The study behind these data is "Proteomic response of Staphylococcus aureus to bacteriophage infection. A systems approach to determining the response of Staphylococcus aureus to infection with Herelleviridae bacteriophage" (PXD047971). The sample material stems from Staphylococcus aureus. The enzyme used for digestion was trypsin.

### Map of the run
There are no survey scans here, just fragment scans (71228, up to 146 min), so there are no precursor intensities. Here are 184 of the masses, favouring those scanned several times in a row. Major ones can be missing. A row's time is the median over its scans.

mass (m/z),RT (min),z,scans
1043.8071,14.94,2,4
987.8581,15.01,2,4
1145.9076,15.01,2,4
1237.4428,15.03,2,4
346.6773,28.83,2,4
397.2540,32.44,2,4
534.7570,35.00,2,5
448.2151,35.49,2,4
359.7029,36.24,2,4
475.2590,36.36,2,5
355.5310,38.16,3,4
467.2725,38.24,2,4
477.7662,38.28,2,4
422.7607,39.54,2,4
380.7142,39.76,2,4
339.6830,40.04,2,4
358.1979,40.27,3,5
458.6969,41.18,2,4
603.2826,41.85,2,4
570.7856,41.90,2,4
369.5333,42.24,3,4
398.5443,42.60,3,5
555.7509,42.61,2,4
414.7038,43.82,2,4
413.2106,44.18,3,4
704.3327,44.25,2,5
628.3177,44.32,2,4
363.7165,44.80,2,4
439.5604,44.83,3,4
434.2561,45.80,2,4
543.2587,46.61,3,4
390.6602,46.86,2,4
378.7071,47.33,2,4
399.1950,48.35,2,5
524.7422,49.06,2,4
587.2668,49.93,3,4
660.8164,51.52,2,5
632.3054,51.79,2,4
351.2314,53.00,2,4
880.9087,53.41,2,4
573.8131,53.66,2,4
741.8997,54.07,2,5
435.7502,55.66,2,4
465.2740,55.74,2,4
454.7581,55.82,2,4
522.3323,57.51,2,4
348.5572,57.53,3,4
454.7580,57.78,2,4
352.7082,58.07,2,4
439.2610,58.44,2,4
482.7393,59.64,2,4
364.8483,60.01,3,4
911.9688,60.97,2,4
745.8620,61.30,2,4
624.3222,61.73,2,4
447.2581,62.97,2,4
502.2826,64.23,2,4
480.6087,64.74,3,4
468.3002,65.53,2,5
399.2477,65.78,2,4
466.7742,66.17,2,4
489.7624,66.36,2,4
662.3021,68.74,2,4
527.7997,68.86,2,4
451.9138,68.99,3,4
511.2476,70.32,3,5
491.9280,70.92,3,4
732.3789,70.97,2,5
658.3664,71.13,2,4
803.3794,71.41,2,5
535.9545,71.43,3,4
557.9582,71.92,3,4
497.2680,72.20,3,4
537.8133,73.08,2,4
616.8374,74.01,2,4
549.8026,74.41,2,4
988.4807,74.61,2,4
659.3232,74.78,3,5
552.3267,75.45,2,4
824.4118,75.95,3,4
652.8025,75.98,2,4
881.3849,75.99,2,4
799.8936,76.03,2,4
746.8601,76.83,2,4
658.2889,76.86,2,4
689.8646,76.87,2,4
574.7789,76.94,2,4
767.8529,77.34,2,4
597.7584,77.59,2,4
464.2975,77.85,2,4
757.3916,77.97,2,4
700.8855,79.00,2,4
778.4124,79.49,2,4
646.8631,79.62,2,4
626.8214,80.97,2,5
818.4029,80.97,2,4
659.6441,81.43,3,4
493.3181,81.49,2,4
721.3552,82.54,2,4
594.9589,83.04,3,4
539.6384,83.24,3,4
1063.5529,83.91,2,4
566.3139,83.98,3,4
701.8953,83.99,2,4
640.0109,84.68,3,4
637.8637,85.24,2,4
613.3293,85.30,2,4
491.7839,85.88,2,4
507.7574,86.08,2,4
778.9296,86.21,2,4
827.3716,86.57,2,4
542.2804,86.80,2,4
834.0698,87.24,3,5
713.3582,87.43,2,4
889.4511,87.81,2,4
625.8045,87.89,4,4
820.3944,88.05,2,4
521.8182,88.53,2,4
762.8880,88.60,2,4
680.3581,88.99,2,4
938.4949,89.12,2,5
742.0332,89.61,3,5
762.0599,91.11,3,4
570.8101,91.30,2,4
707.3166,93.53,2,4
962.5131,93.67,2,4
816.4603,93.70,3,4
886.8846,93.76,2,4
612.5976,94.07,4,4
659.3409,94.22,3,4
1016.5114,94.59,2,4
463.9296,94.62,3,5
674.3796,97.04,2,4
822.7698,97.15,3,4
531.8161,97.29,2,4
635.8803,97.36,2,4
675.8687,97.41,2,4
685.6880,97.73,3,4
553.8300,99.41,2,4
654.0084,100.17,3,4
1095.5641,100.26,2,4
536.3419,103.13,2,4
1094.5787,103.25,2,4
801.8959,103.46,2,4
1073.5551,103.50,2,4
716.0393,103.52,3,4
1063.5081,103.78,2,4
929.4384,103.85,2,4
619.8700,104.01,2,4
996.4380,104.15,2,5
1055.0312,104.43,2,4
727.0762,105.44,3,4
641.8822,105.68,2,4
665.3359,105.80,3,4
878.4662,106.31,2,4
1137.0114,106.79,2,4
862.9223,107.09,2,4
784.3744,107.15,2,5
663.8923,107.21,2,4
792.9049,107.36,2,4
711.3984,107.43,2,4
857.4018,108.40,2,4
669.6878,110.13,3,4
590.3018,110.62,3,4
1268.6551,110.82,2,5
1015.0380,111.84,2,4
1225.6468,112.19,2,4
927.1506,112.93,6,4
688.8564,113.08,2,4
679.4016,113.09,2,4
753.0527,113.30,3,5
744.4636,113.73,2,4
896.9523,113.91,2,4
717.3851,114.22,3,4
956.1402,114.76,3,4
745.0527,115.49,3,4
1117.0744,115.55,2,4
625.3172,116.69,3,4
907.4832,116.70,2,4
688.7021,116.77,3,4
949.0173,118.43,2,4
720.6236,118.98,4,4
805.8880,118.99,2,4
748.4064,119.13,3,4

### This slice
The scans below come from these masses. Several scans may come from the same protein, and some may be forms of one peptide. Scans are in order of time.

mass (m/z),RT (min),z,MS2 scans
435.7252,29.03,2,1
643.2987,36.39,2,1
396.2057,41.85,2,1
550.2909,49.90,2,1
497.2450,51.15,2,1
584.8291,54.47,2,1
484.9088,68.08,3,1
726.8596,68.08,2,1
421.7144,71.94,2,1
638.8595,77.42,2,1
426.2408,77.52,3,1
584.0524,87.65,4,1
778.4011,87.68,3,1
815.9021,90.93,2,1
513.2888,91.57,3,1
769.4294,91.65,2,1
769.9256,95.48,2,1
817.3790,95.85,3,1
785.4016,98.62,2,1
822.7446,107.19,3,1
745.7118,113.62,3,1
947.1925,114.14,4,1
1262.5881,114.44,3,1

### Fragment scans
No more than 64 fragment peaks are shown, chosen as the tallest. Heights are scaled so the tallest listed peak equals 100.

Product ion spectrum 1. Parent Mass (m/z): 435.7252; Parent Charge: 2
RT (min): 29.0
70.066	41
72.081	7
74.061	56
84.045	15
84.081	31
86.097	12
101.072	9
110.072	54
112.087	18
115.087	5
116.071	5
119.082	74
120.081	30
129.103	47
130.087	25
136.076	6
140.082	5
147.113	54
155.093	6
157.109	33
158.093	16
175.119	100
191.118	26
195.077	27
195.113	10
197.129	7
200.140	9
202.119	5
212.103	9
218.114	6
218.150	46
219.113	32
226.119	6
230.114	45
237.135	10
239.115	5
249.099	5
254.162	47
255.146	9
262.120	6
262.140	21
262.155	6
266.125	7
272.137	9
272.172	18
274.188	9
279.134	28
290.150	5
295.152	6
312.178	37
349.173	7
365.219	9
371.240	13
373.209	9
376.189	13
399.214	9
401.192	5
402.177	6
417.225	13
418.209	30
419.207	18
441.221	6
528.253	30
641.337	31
Candidate peptides:
#1 TQLSEHR, 0.98
Protein: Endo-1,4-beta-glucanase homolog (SAV1745, A0A0H3JVS9)
Labelled peaks: 74.061 a1, 84.045 E-H2O immonium, 86.097 L/I immonium, 101.072 Q immonium, 110.072 H immonium, 112.087 R-NH3 immonium, 157.109 y1-H2O, 158.093 y1-NH3, 175.119 y1, 202.119 a2, 212.103 b2-H2O, 230.114 b2, 295.152 y2-NH3, 312.178 y2, 441.221 y3, 528.253 y4, 641.337 y5

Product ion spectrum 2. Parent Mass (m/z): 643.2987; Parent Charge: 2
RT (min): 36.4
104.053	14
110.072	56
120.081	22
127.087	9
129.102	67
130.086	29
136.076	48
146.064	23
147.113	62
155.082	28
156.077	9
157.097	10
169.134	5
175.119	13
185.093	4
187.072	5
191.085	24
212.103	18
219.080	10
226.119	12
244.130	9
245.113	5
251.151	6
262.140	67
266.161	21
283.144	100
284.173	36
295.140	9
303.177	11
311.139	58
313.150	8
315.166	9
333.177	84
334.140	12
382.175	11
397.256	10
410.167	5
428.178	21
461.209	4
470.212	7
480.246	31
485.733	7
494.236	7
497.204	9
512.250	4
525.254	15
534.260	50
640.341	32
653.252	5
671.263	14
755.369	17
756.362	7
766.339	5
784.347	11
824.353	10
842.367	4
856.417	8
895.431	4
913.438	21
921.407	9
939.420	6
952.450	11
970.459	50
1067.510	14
Candidate peptides:
#1 MSPGGTDGGEIHK, 0.99
Protein: Endo-1,4-beta-glucanase homolog (SAV1745, A0A0H3JVS9)
Labelled peaks: 104.053 M immonium, 110.072 H immonium, 129.102 y1-H2O, 130.086 y1-NH3, 147.113 y1, 191.085 a2, 212.103 PGG internal, 219.080 b2, 266.161 y2-H2O, 284.173 y2, 313.150 PGGT internal, 397.256 y3, 428.178 PGGTD internal, 485.733 y10^2, 525.254 y11-H2O^2, 534.260 y11^2, 640.341 y6, 755.369 y7, 856.417 y8, 895.431 y9-H2O, 913.438 y9, 952.450 y10-H2O, 970.459 y10, 1067.510 y11

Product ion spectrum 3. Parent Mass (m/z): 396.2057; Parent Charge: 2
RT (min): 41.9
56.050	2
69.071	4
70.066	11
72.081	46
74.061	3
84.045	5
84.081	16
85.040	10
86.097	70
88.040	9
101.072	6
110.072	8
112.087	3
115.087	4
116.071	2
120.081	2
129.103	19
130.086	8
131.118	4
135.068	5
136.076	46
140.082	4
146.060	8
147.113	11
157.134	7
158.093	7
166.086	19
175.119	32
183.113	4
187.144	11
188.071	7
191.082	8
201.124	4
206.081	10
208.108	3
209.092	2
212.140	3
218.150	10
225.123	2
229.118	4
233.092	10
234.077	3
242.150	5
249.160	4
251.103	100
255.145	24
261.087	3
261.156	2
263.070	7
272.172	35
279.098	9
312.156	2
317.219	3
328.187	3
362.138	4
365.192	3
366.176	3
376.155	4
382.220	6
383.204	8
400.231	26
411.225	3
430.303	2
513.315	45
Candidate peptides: no confident match

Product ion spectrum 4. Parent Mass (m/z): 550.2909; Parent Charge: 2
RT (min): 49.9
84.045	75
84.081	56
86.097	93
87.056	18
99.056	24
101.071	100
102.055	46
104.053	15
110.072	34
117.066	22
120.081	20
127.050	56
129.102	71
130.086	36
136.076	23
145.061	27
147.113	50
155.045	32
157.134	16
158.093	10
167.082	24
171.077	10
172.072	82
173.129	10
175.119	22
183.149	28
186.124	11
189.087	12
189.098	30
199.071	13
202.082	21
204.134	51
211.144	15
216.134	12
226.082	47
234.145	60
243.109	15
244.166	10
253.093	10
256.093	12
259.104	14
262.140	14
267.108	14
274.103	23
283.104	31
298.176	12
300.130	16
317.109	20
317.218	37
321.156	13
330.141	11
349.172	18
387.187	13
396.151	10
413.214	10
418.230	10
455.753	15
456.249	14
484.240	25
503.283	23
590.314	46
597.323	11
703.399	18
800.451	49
Candidate peptides:
#1 GNQPLSGELGK, 0.99
Protein: Endo-1,4-beta-glucanase homolog (SAV1745, A0A0H3JVS9)
Labelled peaks: 84.045 E-H2O immonium, 84.081 K-NH3 immonium, 86.097 L/I immonium, 87.056 N immonium, 101.071 Q immonium, 102.055 E immonium, 129.102 y1-H2O, 130.086 y1-NH3, 147.113 y1, 155.045 b2-NH3, 172.072 b2, 186.124 y2-H2O, 204.134 y2, 256.093 SGE-H2O internal, 274.103 SGE internal, 283.104 b3-NH3, 298.176 PLS internal, 300.130 b3, 317.218 y3, 387.187 LSGE internal, 455.753 y9-H2O^2, 456.249 y9-NH3^2, 484.240 PLSGE internal, 503.283 y5, 590.314 y6, 597.323 PLSGEL internal, 703.399 y7, 800.451 y8

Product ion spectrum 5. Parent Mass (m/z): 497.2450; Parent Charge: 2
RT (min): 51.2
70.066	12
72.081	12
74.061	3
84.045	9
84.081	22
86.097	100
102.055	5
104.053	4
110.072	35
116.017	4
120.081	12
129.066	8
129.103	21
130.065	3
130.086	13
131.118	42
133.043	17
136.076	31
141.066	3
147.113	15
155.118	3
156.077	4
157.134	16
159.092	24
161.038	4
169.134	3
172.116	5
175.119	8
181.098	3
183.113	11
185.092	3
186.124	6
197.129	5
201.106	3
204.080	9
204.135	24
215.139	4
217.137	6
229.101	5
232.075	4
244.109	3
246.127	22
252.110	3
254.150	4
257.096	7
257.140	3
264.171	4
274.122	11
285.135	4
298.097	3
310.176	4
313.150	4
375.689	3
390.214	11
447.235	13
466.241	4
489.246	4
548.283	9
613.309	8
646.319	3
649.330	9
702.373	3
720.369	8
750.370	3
Candidate peptides:
#1 LC[Carbamidomethyl]ATTGWGK, 0.99
Protein: Chymotrypsinogen B (P00767, Bos taurus), a common contaminant
Labelled peaks: 74.061 T immonium, 84.081 K-NH3 immonium, 86.097 L/I immonium, 129.103 y1-H2O, 130.086 y1-NH3, 133.043 C(cam) immonium, 147.113 y1, 159.092 W immonium, 186.124 y2-H2O, 204.135 y2, 246.127 a2, 274.122 b2, 390.214 y3, 447.235 y4, 548.283 y5, 649.330 y6, 720.369 y7

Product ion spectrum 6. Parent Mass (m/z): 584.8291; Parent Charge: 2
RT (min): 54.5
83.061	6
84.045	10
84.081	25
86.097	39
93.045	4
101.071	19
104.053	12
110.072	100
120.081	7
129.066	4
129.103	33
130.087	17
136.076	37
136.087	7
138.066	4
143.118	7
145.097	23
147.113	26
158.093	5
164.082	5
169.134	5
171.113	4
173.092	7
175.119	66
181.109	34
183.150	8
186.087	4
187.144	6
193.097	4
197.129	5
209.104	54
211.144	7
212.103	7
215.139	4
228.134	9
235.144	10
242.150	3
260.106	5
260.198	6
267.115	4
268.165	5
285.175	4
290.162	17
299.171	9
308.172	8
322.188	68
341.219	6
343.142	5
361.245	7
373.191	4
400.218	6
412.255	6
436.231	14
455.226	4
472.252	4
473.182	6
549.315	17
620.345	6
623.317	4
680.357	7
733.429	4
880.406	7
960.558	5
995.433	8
Candidate peptides:
#1 HAVQIMQTLK, 0.99
Protein: ATP binding protein (SstC, O87827)
Labelled peaks: 84.045 Q-NH3 immonium, 84.081 K-NH3 immonium, 86.097 L/I immonium, 101.071 Q immonium, 104.053 M immonium, 110.072 H immonium, 129.103 y1-H2O, 130.087 y1-NH3, 143.118 AV-CO internal, 147.113 y1, 171.113 AV internal, 181.109 a2, 187.144 TL-CO internal, 197.129 TL-H2O internal, 209.104 b2, 215.139 TL internal, 228.134 VQ internal, 242.150 QI internal, 260.106 MQ internal, 260.198 y2, 290.162 b3-H2O, 299.171 AVQ internal, 308.172 b3, 341.219 VQI internal, 361.245 y3, 373.191 QIM internal, 412.255 AVQI internal, 436.231 b4, 549.315 b5, 620.345 y5, 680.357 b6, 733.429 y6, 960.558 y8

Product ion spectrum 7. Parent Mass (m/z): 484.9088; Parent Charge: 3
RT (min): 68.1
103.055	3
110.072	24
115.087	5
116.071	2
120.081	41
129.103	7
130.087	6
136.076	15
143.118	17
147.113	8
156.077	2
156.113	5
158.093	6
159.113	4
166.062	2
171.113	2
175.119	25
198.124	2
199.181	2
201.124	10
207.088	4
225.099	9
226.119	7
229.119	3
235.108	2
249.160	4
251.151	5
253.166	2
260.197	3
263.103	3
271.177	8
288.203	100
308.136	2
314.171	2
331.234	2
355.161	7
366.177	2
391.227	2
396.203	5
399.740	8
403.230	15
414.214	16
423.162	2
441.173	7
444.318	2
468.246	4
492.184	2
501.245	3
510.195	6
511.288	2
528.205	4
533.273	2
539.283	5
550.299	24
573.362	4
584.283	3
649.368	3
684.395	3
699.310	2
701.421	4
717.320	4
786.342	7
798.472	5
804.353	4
Candidate peptides:
#1 YIHSTDSVFDIR, 0.99
Protein: Endo-1,4-beta-glucanase homolog (SAV1745, A0A0H3JVS9)
Labelled peaks: 110.072 H immonium, 120.081 F immonium, 136.076 Y immonium, 158.093 y1-NH3, 175.119 y1, 201.124 DI-CO internal, 207.088 HS-H2O internal, 225.099 HS internal, 229.119 DI internal, 235.108 FD-CO internal, 249.160 a2, 251.151 IH internal, 263.103 FD internal, 271.177 y2-NH3, 288.203 y2, 396.203 b3-H2O, 403.230 y3, 414.214 b3, 441.173 HSTD internal, 501.245 b4, 533.273 y4-NH3, 550.299 y4, 584.283 b5-H2O, 649.368 y5, 699.310 b6-H2O, 717.320 b6, 786.342 b7-H2O, 804.353 b7
Probably mixed in: GIPQELALK (2+, m/z 484.79): 147.113 y1, 171.113 b2, 260.197 y2, 331.234 y3, 444.318 y4, 573.362 y5, 701.421 y6, 798.472 y7

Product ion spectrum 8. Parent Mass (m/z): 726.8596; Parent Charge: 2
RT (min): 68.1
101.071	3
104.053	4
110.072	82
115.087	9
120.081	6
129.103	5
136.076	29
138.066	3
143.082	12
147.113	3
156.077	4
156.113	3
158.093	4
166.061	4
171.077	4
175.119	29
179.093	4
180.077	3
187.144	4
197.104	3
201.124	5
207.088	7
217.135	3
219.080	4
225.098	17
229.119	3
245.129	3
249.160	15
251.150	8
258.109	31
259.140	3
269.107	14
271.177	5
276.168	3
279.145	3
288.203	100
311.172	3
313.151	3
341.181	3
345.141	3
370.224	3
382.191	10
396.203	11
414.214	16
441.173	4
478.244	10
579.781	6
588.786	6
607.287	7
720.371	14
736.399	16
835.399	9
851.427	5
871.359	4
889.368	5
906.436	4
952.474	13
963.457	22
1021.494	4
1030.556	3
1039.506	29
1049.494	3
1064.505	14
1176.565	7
The same neutral mass as scan 7, in a different charge state and at about the same time. The peaks in common include scan 7's b3, y1 and y2.
Candidate peptides:
#1 YIHSTDSVFDIR, 0.99
Protein: Endo-1,4-beta-glucanase homolog (SAV1745, A0A0H3JVS9)
Labelled peaks: 110.072 H immonium, 120.081 F immonium, 136.076 Y immonium, 158.093 y1-NH3, 175.119 y1, 197.104 HS-CO internal, 201.124 DI-CO internal, 207.088 HS-H2O internal, 225.098 HS internal, 229.119 DI internal, 249.160 a2, 251.150 IH internal, 271.177 y2-NH3, 288.203 y2, 396.203 b3-H2O, 414.214 b3, 441.173 HSTD internal, 579.781 y10-H2O^2, 588.786 y10^2, 736.399 y6, 851.427 y7, 952.474 y8, 1021.494 y9-H2O, 1039.506 y9, 1176.565 y10

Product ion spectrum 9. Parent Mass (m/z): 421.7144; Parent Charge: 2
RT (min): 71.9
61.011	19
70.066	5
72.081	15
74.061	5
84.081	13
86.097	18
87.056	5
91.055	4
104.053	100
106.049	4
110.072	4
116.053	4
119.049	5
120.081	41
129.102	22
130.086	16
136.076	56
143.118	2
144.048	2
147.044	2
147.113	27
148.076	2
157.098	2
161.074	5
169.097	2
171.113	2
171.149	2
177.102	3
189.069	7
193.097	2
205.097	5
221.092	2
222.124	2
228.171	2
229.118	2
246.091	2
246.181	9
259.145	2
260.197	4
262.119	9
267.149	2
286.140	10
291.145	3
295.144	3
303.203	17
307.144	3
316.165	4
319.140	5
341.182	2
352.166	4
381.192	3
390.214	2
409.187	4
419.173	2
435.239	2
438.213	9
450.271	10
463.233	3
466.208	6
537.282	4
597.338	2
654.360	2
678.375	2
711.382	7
Candidate peptides:
#1 MGGFFGVK, 0.99
Protein: Endo-1,4-beta-glucanase homolog (SAV1745, A0A0H3JVS9)
Labelled peaks: 72.081 V immonium, 84.081 K-NH3 immonium, 104.053 M immonium, 120.081 F immonium, 129.102 y1-H2O, 130.086 y1-NH3, 147.113 y1, 157.098 GV internal, 161.074 a2, 177.102 GF-CO internal, 189.069 b2, 205.097 GF internal, 228.171 y2-H2O, 246.091 b3, 246.181 y2, 262.119 GGF internal, 267.149 FF-CO internal, 295.144 FF internal, 303.203 y3, 352.166 GFF internal, 409.187 GGFF internal, 450.271 y4, 597.338 y5, 654.360 y6, 711.382 y7

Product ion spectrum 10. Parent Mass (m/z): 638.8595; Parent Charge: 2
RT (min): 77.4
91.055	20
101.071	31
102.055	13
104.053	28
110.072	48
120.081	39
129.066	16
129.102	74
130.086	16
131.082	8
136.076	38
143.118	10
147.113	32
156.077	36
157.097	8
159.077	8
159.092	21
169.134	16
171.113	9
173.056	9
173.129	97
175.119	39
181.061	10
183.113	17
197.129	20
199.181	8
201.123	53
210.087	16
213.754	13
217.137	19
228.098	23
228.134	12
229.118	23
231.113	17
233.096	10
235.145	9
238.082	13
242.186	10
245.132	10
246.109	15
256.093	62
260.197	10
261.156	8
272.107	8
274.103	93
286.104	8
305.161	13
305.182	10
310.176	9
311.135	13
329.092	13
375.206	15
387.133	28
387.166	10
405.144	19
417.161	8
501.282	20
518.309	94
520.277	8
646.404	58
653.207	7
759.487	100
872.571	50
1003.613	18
Candidate peptides:
#1 DGTMILKPVFR, 0.99
Protein: Endo-1,4-beta-glucanase homolog (SAV1745, A0A0H3JVS9)
Labelled peaks: 104.053 M immonium, 120.081 F immonium, 131.082 GT-CO internal, 159.077 GT internal, 169.134 PV-CO internal, 173.056 b2, 175.119 y1, 197.129 PV internal, 217.137 MI-CO internal, 233.096 TM internal, 242.186 LK internal, 245.132 MI internal, 246.109 a3, 256.093 b3-H2O, 274.103 b3, 305.161 y2-NH3, 387.133 b4-H2O, 405.144 b4, 501.282 y4-NH3, 518.309 y4, 646.404 y5, 759.487 y6, 872.571 y7, 1003.613 y8

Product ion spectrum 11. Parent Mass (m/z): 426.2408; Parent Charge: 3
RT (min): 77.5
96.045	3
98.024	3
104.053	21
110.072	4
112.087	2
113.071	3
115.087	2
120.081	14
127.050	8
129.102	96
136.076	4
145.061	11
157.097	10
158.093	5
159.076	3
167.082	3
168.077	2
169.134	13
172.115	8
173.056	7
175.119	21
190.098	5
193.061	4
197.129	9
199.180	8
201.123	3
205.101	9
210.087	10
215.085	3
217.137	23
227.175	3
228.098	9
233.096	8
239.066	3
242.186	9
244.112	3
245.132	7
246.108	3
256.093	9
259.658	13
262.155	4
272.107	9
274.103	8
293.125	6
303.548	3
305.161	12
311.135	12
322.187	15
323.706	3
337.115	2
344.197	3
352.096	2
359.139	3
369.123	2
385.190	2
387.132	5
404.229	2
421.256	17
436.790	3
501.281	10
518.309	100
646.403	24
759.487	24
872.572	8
Same neutral mass as scan 10, at another charge and at about the same time. Recurring here: that scan's b2, b3, y1, y4, y5, y6 and y7.
Candidate peptides:
#1 DGTMILKPVFR, 0.99
Protein: Endo-1,4-beta-glucanase homolog (SAV1745, A0A0H3JVS9)
Labelled peaks: 104.053 M immonium, 112.087 R-NH3 immonium, 120.081 F immonium, 145.061 a2, 158.093 y1-NH3, 159.076 GT internal, 169.134 PV-CO internal, 173.056 b2, 175.119 y1, 197.129 PV internal, 199.180 IL-CO internal, 205.101 TM-CO internal, 215.085 TM-H2O internal, 217.137 MI-CO internal, 227.175 IL internal, 233.096 TM internal, 242.186 LK internal, 245.132 MI internal, 246.108 a3, 256.093 b3-H2O, 259.658 y4^2, 274.103 b3, 305.161 y2-NH3, 322.187 y2, 323.706 y5^2, 344.197 PVF internal, 387.132 b4-H2O, 404.229 y3-NH3, 421.256 y3, 436.790 y7^2, 501.281 y4-NH3, 518.309 y4, 646.403 y5, 759.487 y6, 872.572 y7

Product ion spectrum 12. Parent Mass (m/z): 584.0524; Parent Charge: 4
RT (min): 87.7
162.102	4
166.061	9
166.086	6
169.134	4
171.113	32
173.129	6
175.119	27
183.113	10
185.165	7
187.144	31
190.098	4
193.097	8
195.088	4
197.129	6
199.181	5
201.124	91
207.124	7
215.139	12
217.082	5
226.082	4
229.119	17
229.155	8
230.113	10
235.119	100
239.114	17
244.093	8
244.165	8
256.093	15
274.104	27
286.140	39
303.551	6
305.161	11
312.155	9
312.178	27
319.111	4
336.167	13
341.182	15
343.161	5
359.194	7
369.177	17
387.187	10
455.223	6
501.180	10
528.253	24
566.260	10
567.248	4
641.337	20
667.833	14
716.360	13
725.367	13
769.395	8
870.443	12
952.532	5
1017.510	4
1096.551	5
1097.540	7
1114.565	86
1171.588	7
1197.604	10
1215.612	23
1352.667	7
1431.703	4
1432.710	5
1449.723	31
Relative to scan 1, the neutral mass is about 1462.74 Da heavier. Recurring here: scan 1's y1, y2, y4 and y5.
Candidate peptides:
#1 GIDIGDTIVPHTPFTQLSEHR, 0.99
Protein: Endo-1,4-beta-glucanase homolog (SAV1745, A0A0H3JVS9)
Labelled peaks: 169.134 VP-CO internal, 171.113 b2, 173.129 LS-CO internal, 175.119 y1, 183.113 LS-H2O internal, 187.144 TI-CO internal, 197.129 VP internal, 201.124 LS internal, 207.124 PH-CO internal, 215.139 TI internal, 217.082 DT internal, 229.119 ID internal, 230.113 TQ internal, 235.119 PH internal, 239.114 HT internal, 256.093 GDT-H2O internal, 274.104 GDT internal, 286.140 b3, 312.178 y2, 336.167 PHT internal, 387.187 IGDT internal, 528.253 y4, 641.337 y5, 667.833 y11-H2O^2, 716.360 y12-H2O^2, 725.367 y12^2, 769.395 y6, 870.443 y7, 1017.510 y8, 1096.551 y9-H2O, 1097.540 y9-NH3, 1114.565 y9, 1197.604 y10-H2O, 1215.612 y10, 1352.667 y11, 1431.703 y12-H2O, 1432.710 y12-NH3, 1449.723 y12

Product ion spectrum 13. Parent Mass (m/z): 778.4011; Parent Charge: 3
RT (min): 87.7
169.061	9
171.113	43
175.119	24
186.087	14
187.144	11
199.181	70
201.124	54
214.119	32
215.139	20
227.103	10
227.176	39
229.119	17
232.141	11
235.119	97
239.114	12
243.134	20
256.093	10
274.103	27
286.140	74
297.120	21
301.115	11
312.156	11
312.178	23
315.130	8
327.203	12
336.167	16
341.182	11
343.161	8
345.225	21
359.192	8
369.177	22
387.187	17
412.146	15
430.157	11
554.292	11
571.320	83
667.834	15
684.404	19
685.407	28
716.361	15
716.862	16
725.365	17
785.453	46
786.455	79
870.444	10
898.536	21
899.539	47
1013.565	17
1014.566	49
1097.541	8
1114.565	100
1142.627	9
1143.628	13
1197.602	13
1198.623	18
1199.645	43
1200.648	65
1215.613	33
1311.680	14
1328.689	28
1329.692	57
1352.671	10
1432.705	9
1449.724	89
The same neutral mass as scan 12, in a different charge state and at about the same time. Shared peaks include that scan's y1, y2, y7, y9, y10, y11, y12 and y12^2.
Candidate peptides:
#1 GIDIGDTIVPHTPFTQLSEHR, 0.90
Protein: Endo-1,4-beta-glucanase homolog (SAV1745, A0A0H3JVS9)
Labelled peaks: 171.113 b2, 175.119 y1, 256.093 GDT-H2O internal, 274.103 GDT internal, 286.140 b3, 312.178 y2, 336.167 PHT internal, 387.187 IGDT internal, 667.834 y11-H2O^2, 716.361 y12-H2O^2, 716.862 y12-H2O^2 iso1, 725.365 y12^2, 870.444 y7, 1097.541 y9-NH3, 1114.565 y9, 1197.602 y10-H2O, 1215.613 y10, 1352.671 y11, 1432.705 y12-NH3, 1449.724 y12
Probably mixed in: ILEGQDITLPELGR (2+, m/z 777.43): 227.176 b2, 232.141 y2, 345.225 y3, 571.320 y5, 684.404 y6, 785.453 y7, 898.536 y8, 1013.565 y9

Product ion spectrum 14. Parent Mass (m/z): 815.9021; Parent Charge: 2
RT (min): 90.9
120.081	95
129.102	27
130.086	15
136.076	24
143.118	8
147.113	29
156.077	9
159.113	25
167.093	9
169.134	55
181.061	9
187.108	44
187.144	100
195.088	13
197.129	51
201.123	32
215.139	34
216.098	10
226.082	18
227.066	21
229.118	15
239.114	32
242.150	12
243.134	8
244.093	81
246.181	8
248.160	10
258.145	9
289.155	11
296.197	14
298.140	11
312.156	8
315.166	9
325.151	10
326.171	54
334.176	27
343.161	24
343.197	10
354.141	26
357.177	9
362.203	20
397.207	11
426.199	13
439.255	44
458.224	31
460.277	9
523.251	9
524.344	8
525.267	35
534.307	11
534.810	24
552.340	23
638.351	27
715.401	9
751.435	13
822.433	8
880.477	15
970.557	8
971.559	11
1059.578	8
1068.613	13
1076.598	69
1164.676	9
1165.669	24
Candidate peptides: not identified

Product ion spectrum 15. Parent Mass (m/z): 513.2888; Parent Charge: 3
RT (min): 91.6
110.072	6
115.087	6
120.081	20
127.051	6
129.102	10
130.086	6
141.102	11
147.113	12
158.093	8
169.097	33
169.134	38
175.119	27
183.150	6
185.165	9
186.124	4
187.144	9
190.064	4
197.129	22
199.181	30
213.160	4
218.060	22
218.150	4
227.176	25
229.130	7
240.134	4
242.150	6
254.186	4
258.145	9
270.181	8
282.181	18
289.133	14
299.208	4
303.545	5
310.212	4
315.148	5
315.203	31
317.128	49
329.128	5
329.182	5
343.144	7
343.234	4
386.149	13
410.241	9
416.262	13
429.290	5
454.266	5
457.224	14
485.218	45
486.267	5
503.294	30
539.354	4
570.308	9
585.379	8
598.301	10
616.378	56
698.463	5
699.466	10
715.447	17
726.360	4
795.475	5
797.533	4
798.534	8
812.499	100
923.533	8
Candidate peptides:
#1 C[Carbamidomethyl]GVPAIQPVLSGLAR, 0.99
Protein: Chymotrypsinogen B (P00767, Bos taurus), a common contaminant
Labelled peaks: 141.102 PA-CO internal, 158.093 y1-NH3, 169.097 PA internal, 169.134 VP-CO internal, 175.119 y1, 185.165 VL-CO internal, 190.064 a2, 197.129 VP internal, 213.160 VL internal, 218.060 b2, 229.130 y2-NH3, 240.134 LSG-H2O internal, 242.150 IQ internal, 258.145 LSG internal, 282.181 PAI internal, 289.133 a3, 310.212 PVL internal, 317.128 b3, 329.182 SGLA internal, 410.241 PAIQ internal, 416.262 y4, 454.266 PVLSG internal, 457.224 a5, 485.218 b5, 486.267 y5-NH3, 503.294 y5, 570.308 a6, 598.301 b6, 616.378 y6, 715.447 y7, 726.360 b7, 795.475 y8-NH3, 812.499 y8, 923.533 y9-NH3

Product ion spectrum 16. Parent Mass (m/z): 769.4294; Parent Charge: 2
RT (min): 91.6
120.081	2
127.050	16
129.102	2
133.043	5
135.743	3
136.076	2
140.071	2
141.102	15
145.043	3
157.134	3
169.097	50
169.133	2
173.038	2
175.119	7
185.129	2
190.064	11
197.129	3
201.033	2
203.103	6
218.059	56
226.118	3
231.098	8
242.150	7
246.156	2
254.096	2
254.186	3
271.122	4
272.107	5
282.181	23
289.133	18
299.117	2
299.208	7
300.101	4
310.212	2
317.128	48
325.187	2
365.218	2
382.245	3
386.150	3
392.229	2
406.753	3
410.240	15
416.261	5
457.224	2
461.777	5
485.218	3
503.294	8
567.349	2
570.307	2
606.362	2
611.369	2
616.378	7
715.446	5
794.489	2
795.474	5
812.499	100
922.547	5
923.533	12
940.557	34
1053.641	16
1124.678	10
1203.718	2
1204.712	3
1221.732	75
Same neutral mass as scan 15, in a different charge state and at about the same time. Shared peaks include scan 15's b3, b5, y1, y4, y5, y6, y7 and y8.
Candidate peptides:
#1 C[Carbamidomethyl]GVPAIQPVLSGLAR, 0.99
Protein: Chymotrypsinogen B (P00767, Bos taurus), a common contaminant
Labelled peaks: 133.043 a1, 141.102 PA-CO internal, 157.134 AI-CO internal, 169.097 PA internal, 169.133 VP-CO internal, 175.119 y1, 185.129 AI internal, 190.064 a2, 197.129 VP internal, 218.059 b2, 226.118 QP internal, 242.150 IQ internal, 246.156 y2, 282.181 PAI internal, 289.133 a3, 299.117 b3-H2O, 310.212 PVL internal, 317.128 b3, 325.187 QPV internal, 406.753 y8^2, 410.240 PAIQ internal, 416.261 y4, 457.224 a5, 461.777 y9-H2O^2, 485.218 b5, 503.294 y5, 567.349 PVLSGL internal, 606.362 PAIQPV internal, 611.369 y12^2, 616.378 y6, 715.446 y7, 794.489 y8-H2O, 795.474 y8-NH3, 812.499 y8, 922.547 y9-H2O, 923.533 y9-NH3, 940.557 y9, 1053.641 y10, 1124.678 y11, 1203.718 y12-H2O, 1204.712 y12-NH3, 1221.732 y12

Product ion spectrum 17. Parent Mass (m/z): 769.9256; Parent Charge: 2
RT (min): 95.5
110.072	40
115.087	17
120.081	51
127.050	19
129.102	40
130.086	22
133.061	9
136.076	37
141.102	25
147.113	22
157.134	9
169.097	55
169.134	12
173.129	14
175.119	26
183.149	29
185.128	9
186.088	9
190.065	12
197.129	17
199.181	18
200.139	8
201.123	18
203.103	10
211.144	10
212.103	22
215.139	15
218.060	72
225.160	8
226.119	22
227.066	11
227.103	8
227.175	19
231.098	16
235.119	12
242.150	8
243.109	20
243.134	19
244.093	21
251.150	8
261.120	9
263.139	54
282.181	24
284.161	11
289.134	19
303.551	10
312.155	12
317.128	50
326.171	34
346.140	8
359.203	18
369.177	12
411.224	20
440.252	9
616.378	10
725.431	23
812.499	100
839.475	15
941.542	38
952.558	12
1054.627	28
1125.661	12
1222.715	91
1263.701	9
Relative to scan 15, this peptide measures about 0.99 Da heavier. Recurring here: that scan's b2, b3, y1, y6 and y8.
Candidate peptides:
#1 C[Carbamidomethyl]GVPAIQ[Deamidated]PVLSGLAR, 0.99
Protein: Chymotrypsinogen B (P00767, Bos taurus), a common contaminant
Labelled peaks: 175.119 y1, 190.065 a2, 218.060 b2, 242.150 GLA internal, 282.181 PAI internal, 289.134 a3, 317.128 b3, 326.171 Q[Deamidated]PV internal, 411.224 PAIQ[Deamidated] internal, 616.378 y6, 812.499 y8, 941.542 y9, 1054.627 y10, 1125.661 y11, 1222.715 y12

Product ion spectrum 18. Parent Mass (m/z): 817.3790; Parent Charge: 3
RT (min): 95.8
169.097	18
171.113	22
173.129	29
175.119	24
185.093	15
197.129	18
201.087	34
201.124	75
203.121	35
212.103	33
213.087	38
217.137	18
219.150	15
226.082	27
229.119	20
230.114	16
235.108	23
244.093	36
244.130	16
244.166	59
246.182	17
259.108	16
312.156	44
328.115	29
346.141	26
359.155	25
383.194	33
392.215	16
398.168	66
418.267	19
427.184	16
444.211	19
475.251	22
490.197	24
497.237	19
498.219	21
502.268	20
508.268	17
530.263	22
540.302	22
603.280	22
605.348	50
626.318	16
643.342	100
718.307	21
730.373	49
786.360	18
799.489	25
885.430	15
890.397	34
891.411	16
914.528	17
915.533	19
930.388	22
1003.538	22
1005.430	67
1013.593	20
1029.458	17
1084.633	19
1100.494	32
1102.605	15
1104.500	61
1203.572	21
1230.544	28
Candidate peptides:
#1 ASAEMIDPDVAFVVDC[Carbamidomethyl]SPANDVK, 0.99
Protein: Endo-1,4-beta-glucanase homolog (SAV1745, A0A0H3JVS9)
Labelled peaks: 212.103 b3-H2O, 230.114 b3, 246.182 y2, 312.156 PDV internal, 328.115 DPD internal, 359.155 b4, 383.194 PDVA internal, 398.168 PAND internal, 427.184 DPDV internal, 475.251 y4, 490.197 b5, 497.237 PANDV internal, 530.263 PDVAF internal, 603.280 b6, 626.318 y6-NH3, 643.342 y6, 718.307 b7, 730.373 y7, 890.397 y8, 930.388 b9, 1005.430 y9, 1029.458 b10, 1100.494 b11, 1104.500 y10, 1203.572 y11

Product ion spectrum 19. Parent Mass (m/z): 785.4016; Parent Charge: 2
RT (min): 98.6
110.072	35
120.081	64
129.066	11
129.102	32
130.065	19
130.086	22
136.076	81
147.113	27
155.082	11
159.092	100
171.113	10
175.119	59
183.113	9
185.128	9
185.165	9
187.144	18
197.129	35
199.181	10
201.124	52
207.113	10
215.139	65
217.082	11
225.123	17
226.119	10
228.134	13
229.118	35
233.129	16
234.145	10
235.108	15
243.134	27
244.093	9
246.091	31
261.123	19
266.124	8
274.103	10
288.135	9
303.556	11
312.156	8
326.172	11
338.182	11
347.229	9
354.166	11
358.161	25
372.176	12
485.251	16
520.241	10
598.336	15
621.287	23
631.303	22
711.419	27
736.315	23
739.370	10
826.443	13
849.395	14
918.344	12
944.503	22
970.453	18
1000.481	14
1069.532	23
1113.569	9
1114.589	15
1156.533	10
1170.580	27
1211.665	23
Candidate peptides: unidentified

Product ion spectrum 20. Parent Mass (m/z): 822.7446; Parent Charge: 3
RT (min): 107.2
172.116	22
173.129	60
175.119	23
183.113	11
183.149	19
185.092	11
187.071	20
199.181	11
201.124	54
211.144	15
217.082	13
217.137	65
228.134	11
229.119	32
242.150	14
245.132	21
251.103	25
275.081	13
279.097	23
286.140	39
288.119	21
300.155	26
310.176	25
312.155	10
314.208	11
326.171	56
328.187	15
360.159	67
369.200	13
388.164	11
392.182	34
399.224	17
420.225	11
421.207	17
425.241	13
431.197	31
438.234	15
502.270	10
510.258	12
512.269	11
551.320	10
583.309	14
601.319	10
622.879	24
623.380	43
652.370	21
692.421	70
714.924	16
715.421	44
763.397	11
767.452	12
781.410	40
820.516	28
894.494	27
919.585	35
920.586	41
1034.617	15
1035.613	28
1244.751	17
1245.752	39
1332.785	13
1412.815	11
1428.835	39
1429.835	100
Candidate peptides:
#1 SLLSEAIC[Carbamidomethyl]NLDNNQIETLQYK, 0.90
Protein: Endo-1,4-beta-glucanase homolog (SAV1745, A0A0H3JVS9)
Labelled peaks: 173.129 a2, 183.113 b2-H2O, 201.124 b2, 288.119 SEA internal, 310.176 y2, 314.208 b3, 388.164 IC[Carbamidomethyl]N internal, 420.225 y3-H2O, 421.207 y3-NH3, 438.234 y3, 512.269 b5-H2O, 551.320 y4, 583.309 b6-H2O, 601.319 b6, 652.370 y5, 763.397 y6-H2O, 781.410 y6, 894.494 y7
Probably mixed in: MLDAVIDYLPSPLDVKPIIGHR (3+, m/z 821.45): 175.119 y1, 245.132 b2, 360.159 b3, 369.200 y3, 431.197 b4, 692.421 y6, 820.516 y7, 919.585 y8, 1034.617 y9, 1244.751 y11, 1428.835 y13

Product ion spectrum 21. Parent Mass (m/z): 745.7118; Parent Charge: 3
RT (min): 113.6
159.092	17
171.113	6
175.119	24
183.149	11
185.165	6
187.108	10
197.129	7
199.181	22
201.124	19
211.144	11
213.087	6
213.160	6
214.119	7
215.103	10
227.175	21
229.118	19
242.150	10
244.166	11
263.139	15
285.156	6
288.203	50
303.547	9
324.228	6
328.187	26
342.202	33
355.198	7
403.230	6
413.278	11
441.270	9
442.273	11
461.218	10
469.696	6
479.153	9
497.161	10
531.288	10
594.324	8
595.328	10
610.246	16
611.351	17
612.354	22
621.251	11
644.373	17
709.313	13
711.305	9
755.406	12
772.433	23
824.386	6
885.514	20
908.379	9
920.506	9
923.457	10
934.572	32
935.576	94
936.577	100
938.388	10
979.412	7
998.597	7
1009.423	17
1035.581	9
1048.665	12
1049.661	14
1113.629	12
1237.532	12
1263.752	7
Candidate peptides:
#1 EDHDIVNDALDLLQLQDIR, 0.99
Protein: ATP binding protein (SstC, O87827)
Labelled peaks: 175.119 y1, 288.203 y2, 328.187 DIV internal, 342.202 LDL internal, 403.230 y3, 469.696 b8^2, 479.153 b4-H2O, 497.161 b4, 531.288 y4, 610.246 b5, 644.373 y5, 709.313 b6, 755.406 y6-NH3, 772.433 y6, 885.514 y7, 938.388 b8, 998.597 y8, 1009.423 b9, 1113.629 y9, 1237.532 b11

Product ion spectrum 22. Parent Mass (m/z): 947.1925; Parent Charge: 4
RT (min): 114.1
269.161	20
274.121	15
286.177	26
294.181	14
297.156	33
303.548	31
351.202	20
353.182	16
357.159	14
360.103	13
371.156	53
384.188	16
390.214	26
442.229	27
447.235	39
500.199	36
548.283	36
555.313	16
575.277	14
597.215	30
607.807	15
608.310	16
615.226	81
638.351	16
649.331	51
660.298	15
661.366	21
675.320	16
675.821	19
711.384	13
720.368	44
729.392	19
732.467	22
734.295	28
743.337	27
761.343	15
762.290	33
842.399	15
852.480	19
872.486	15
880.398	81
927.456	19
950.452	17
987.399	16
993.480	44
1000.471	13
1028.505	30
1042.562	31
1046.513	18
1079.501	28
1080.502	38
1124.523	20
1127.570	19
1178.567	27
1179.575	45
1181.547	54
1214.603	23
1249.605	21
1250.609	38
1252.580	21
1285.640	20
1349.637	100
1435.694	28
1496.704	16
Compared with scan 5, this peptide measures about 2792.27 Da heavier. Shared peaks include that scan's y3, y4, y5, y6 and y7.
Candidate peptides:
#1 LATPAQFSETVSAVC[Carbamidomethyl]LPSADEDFPAGMLC[Carbamidomethyl]ATTGWGK, 0.90
Protein: Chymotrypsinogen B (P00767, Bos taurus), a common contaminant
Labelled peaks: 274.121 C[Carbamidomethyl]L internal, 286.177 b3, 297.156 PAQ internal, 357.159 PAGM internal, 360.103 DED internal, 371.156 PSAD internal, 390.214 y3, 447.235 y4, 500.199 PSADE internal, 548.283 y5, 615.226 PSADED internal, 649.331 y6, 660.298 PAQFSE internal, 675.320 y13^2, 675.821 y13^2 iso1, 711.384 b7-H2O, 720.368 y7, 729.392 b7, 880.398 y8, 927.456 b9-H2O, 993.480 y9, 1028.505 b10-H2O, 1046.513 b10, 1124.523 y10, 1127.570 b11-H2O, 1181.547 y11, 1214.603 b12-H2O, 1252.580 y12, 1285.640 b13-H2O, 1349.637 y13, 1496.704 y14
Probably mixed in: SLEEGQAVEFEVVEGDR (2+, m/z 946.95): 575.277 y5, 950.452 y8, 1079.501 y9, 1178.567 y10, 1249.605 y11

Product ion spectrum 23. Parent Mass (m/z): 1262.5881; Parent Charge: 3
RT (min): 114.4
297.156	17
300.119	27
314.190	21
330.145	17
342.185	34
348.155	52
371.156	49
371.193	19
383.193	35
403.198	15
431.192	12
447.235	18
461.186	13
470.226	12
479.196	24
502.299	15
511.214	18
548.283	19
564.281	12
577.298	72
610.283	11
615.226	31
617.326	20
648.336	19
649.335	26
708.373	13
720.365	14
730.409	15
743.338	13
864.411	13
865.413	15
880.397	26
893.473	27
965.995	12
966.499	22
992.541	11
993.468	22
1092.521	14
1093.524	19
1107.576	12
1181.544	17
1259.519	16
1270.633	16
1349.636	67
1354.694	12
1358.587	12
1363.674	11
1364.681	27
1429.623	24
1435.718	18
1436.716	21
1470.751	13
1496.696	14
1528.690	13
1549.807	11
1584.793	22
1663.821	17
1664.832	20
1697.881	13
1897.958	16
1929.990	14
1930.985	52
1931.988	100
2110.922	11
The same neutral mass as scan 22, in a different charge state and at about the same time. Recurring here: that scan's y4, y5, y6, y7, y8, y11, y13 and y14.
Candidate peptides:
#1 LATPAQFSETVSAVC[Carbamidomethyl]LPSADEDFPAGMLC[Carbamidomethyl]ATTGWGK, 0.90
Protein: Chymotrypsinogen B (P00767, Bos taurus), a common contaminant
Labelled peaks: 297.156 PAQ internal, 371.156 PSAD internal, 431.192 DFPA internal, 447.235 y4, 548.283 y5, 615.226 PSADED internal, 649.335 y6, 720.365 y7, 880.397 y8, 1181.544 y11, 1349.636 y13, 1496.696 y14, 2110.922 y20

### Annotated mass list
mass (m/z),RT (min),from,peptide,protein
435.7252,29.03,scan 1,TQLSEHR,"Endo-1,4-beta-glucanase homolog (A0A0H3JVS9)"
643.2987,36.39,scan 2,MSPGGTDGGEIHK,"Endo-1,4-beta-glucanase homolog (A0A0H3JVS9)"
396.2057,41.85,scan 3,unassigned,-
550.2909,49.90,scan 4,GNQPLSGELGK,"Endo-1,4-beta-glucanase homolog (A0A0H3JVS9)"
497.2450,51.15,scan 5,LC[Carbamidomethyl]ATTGWGK,"Chymotrypsinogen B (P00767) of Bos taurus, a contaminant"
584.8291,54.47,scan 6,HAVQIMQTLK,SstC
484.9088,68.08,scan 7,YIHSTDSVFDIR,"Endo-1,4-beta-glucanase homolog (A0A0H3JVS9)"
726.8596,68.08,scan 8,YIHSTDSVFDIR,"Endo-1,4-beta-glucanase homolog (A0A0H3JVS9)"
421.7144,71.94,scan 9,MGGFFGVK,"Endo-1,4-beta-glucanase homolog (A0A0H3JVS9)"
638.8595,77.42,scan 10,DGTMILKPVFR,"Endo-1,4-beta-glucanase homolog (A0A0H3JVS9)"
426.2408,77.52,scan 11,DGTMILKPVFR,"Endo-1,4-beta-glucanase homolog (A0A0H3JVS9)"
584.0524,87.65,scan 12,GIDIGDTIVPHTPFTQLSEHR,"Endo-1,4-beta-glucanase homolog (A0A0H3JVS9)"
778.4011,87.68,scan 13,GIDIGDTIVPHTPFTQLSEHR,"Endo-1,4-beta-glucanase homolog (A0A0H3JVS9)"
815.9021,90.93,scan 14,unassigned,-
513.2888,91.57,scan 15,C[Carbamidomethyl]GVPAIQPVLSGLAR,"Chymotrypsinogen B (P00767) of Bos taurus, a contaminant"
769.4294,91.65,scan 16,C[Carbamidomethyl]GVPAIQPVLSGLAR,"Chymotrypsinogen B (P00767) of Bos taurus, a contaminant"
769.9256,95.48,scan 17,C[Carbamidomethyl]GVPAIQ[Deamidated]PVLSGLAR,"Chymotrypsinogen B (P00767) of Bos taurus, a contaminant"
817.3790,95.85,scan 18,ASAEMIDPDVAFVVDC[Carbamidomethyl]SPANDVK,"Endo-1,4-beta-glucanase homolog (A0A0H3JVS9)"
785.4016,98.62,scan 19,unassigned,-
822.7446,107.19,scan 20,SLLSEAIC[Carbamidomethyl]NLDNNQIETLQYK,"Endo-1,4-beta-glucanase homolog (A0A0H3JVS9)"
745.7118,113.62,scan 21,EDHDIVNDALDLLQLQDIR,SstC
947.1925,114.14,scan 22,LATPAQFSETVSAVC[Carbamidomethyl]LPSADEDFPAGMLC[Carbamidomethyl]ATTGWGK,"Chymotrypsinogen B (P00767) of Bos taurus, a contaminant"
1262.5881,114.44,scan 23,LATPAQFSETVSAVC[Carbamidomethyl]LPSADEDFPAGMLC[Carbamidomethyl]ATTGWGK,"Chymotrypsinogen B (P00767) of Bos taurus, a contaminant"

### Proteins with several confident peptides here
- Scans 1, 2, 4, 7, 8, 9, 10, 11, 12, 13, 18 and 20: 9 peptides of Endo-1,4-beta-glucanase homolog (SAV1745, A0A0H3JVS9). These scans cover residues 48-55, 155-175, 223-256, 264-274, 292-304, 320-331 and 338-358 of its 358 residues.
- Scans 5, 15, 16, 17, 22 and 23: 3 peptides of Chymotrypsinogen B (P00767, Bos taurus), a common contaminant. These scans cover residues 1-15 and 108-143 of its 245 residues.
- Scans 6 and 21: 2 peptides of ATP binding protein (SstC, O87827). These scans cover residues 111-129 and 170-179 of its 253 residues.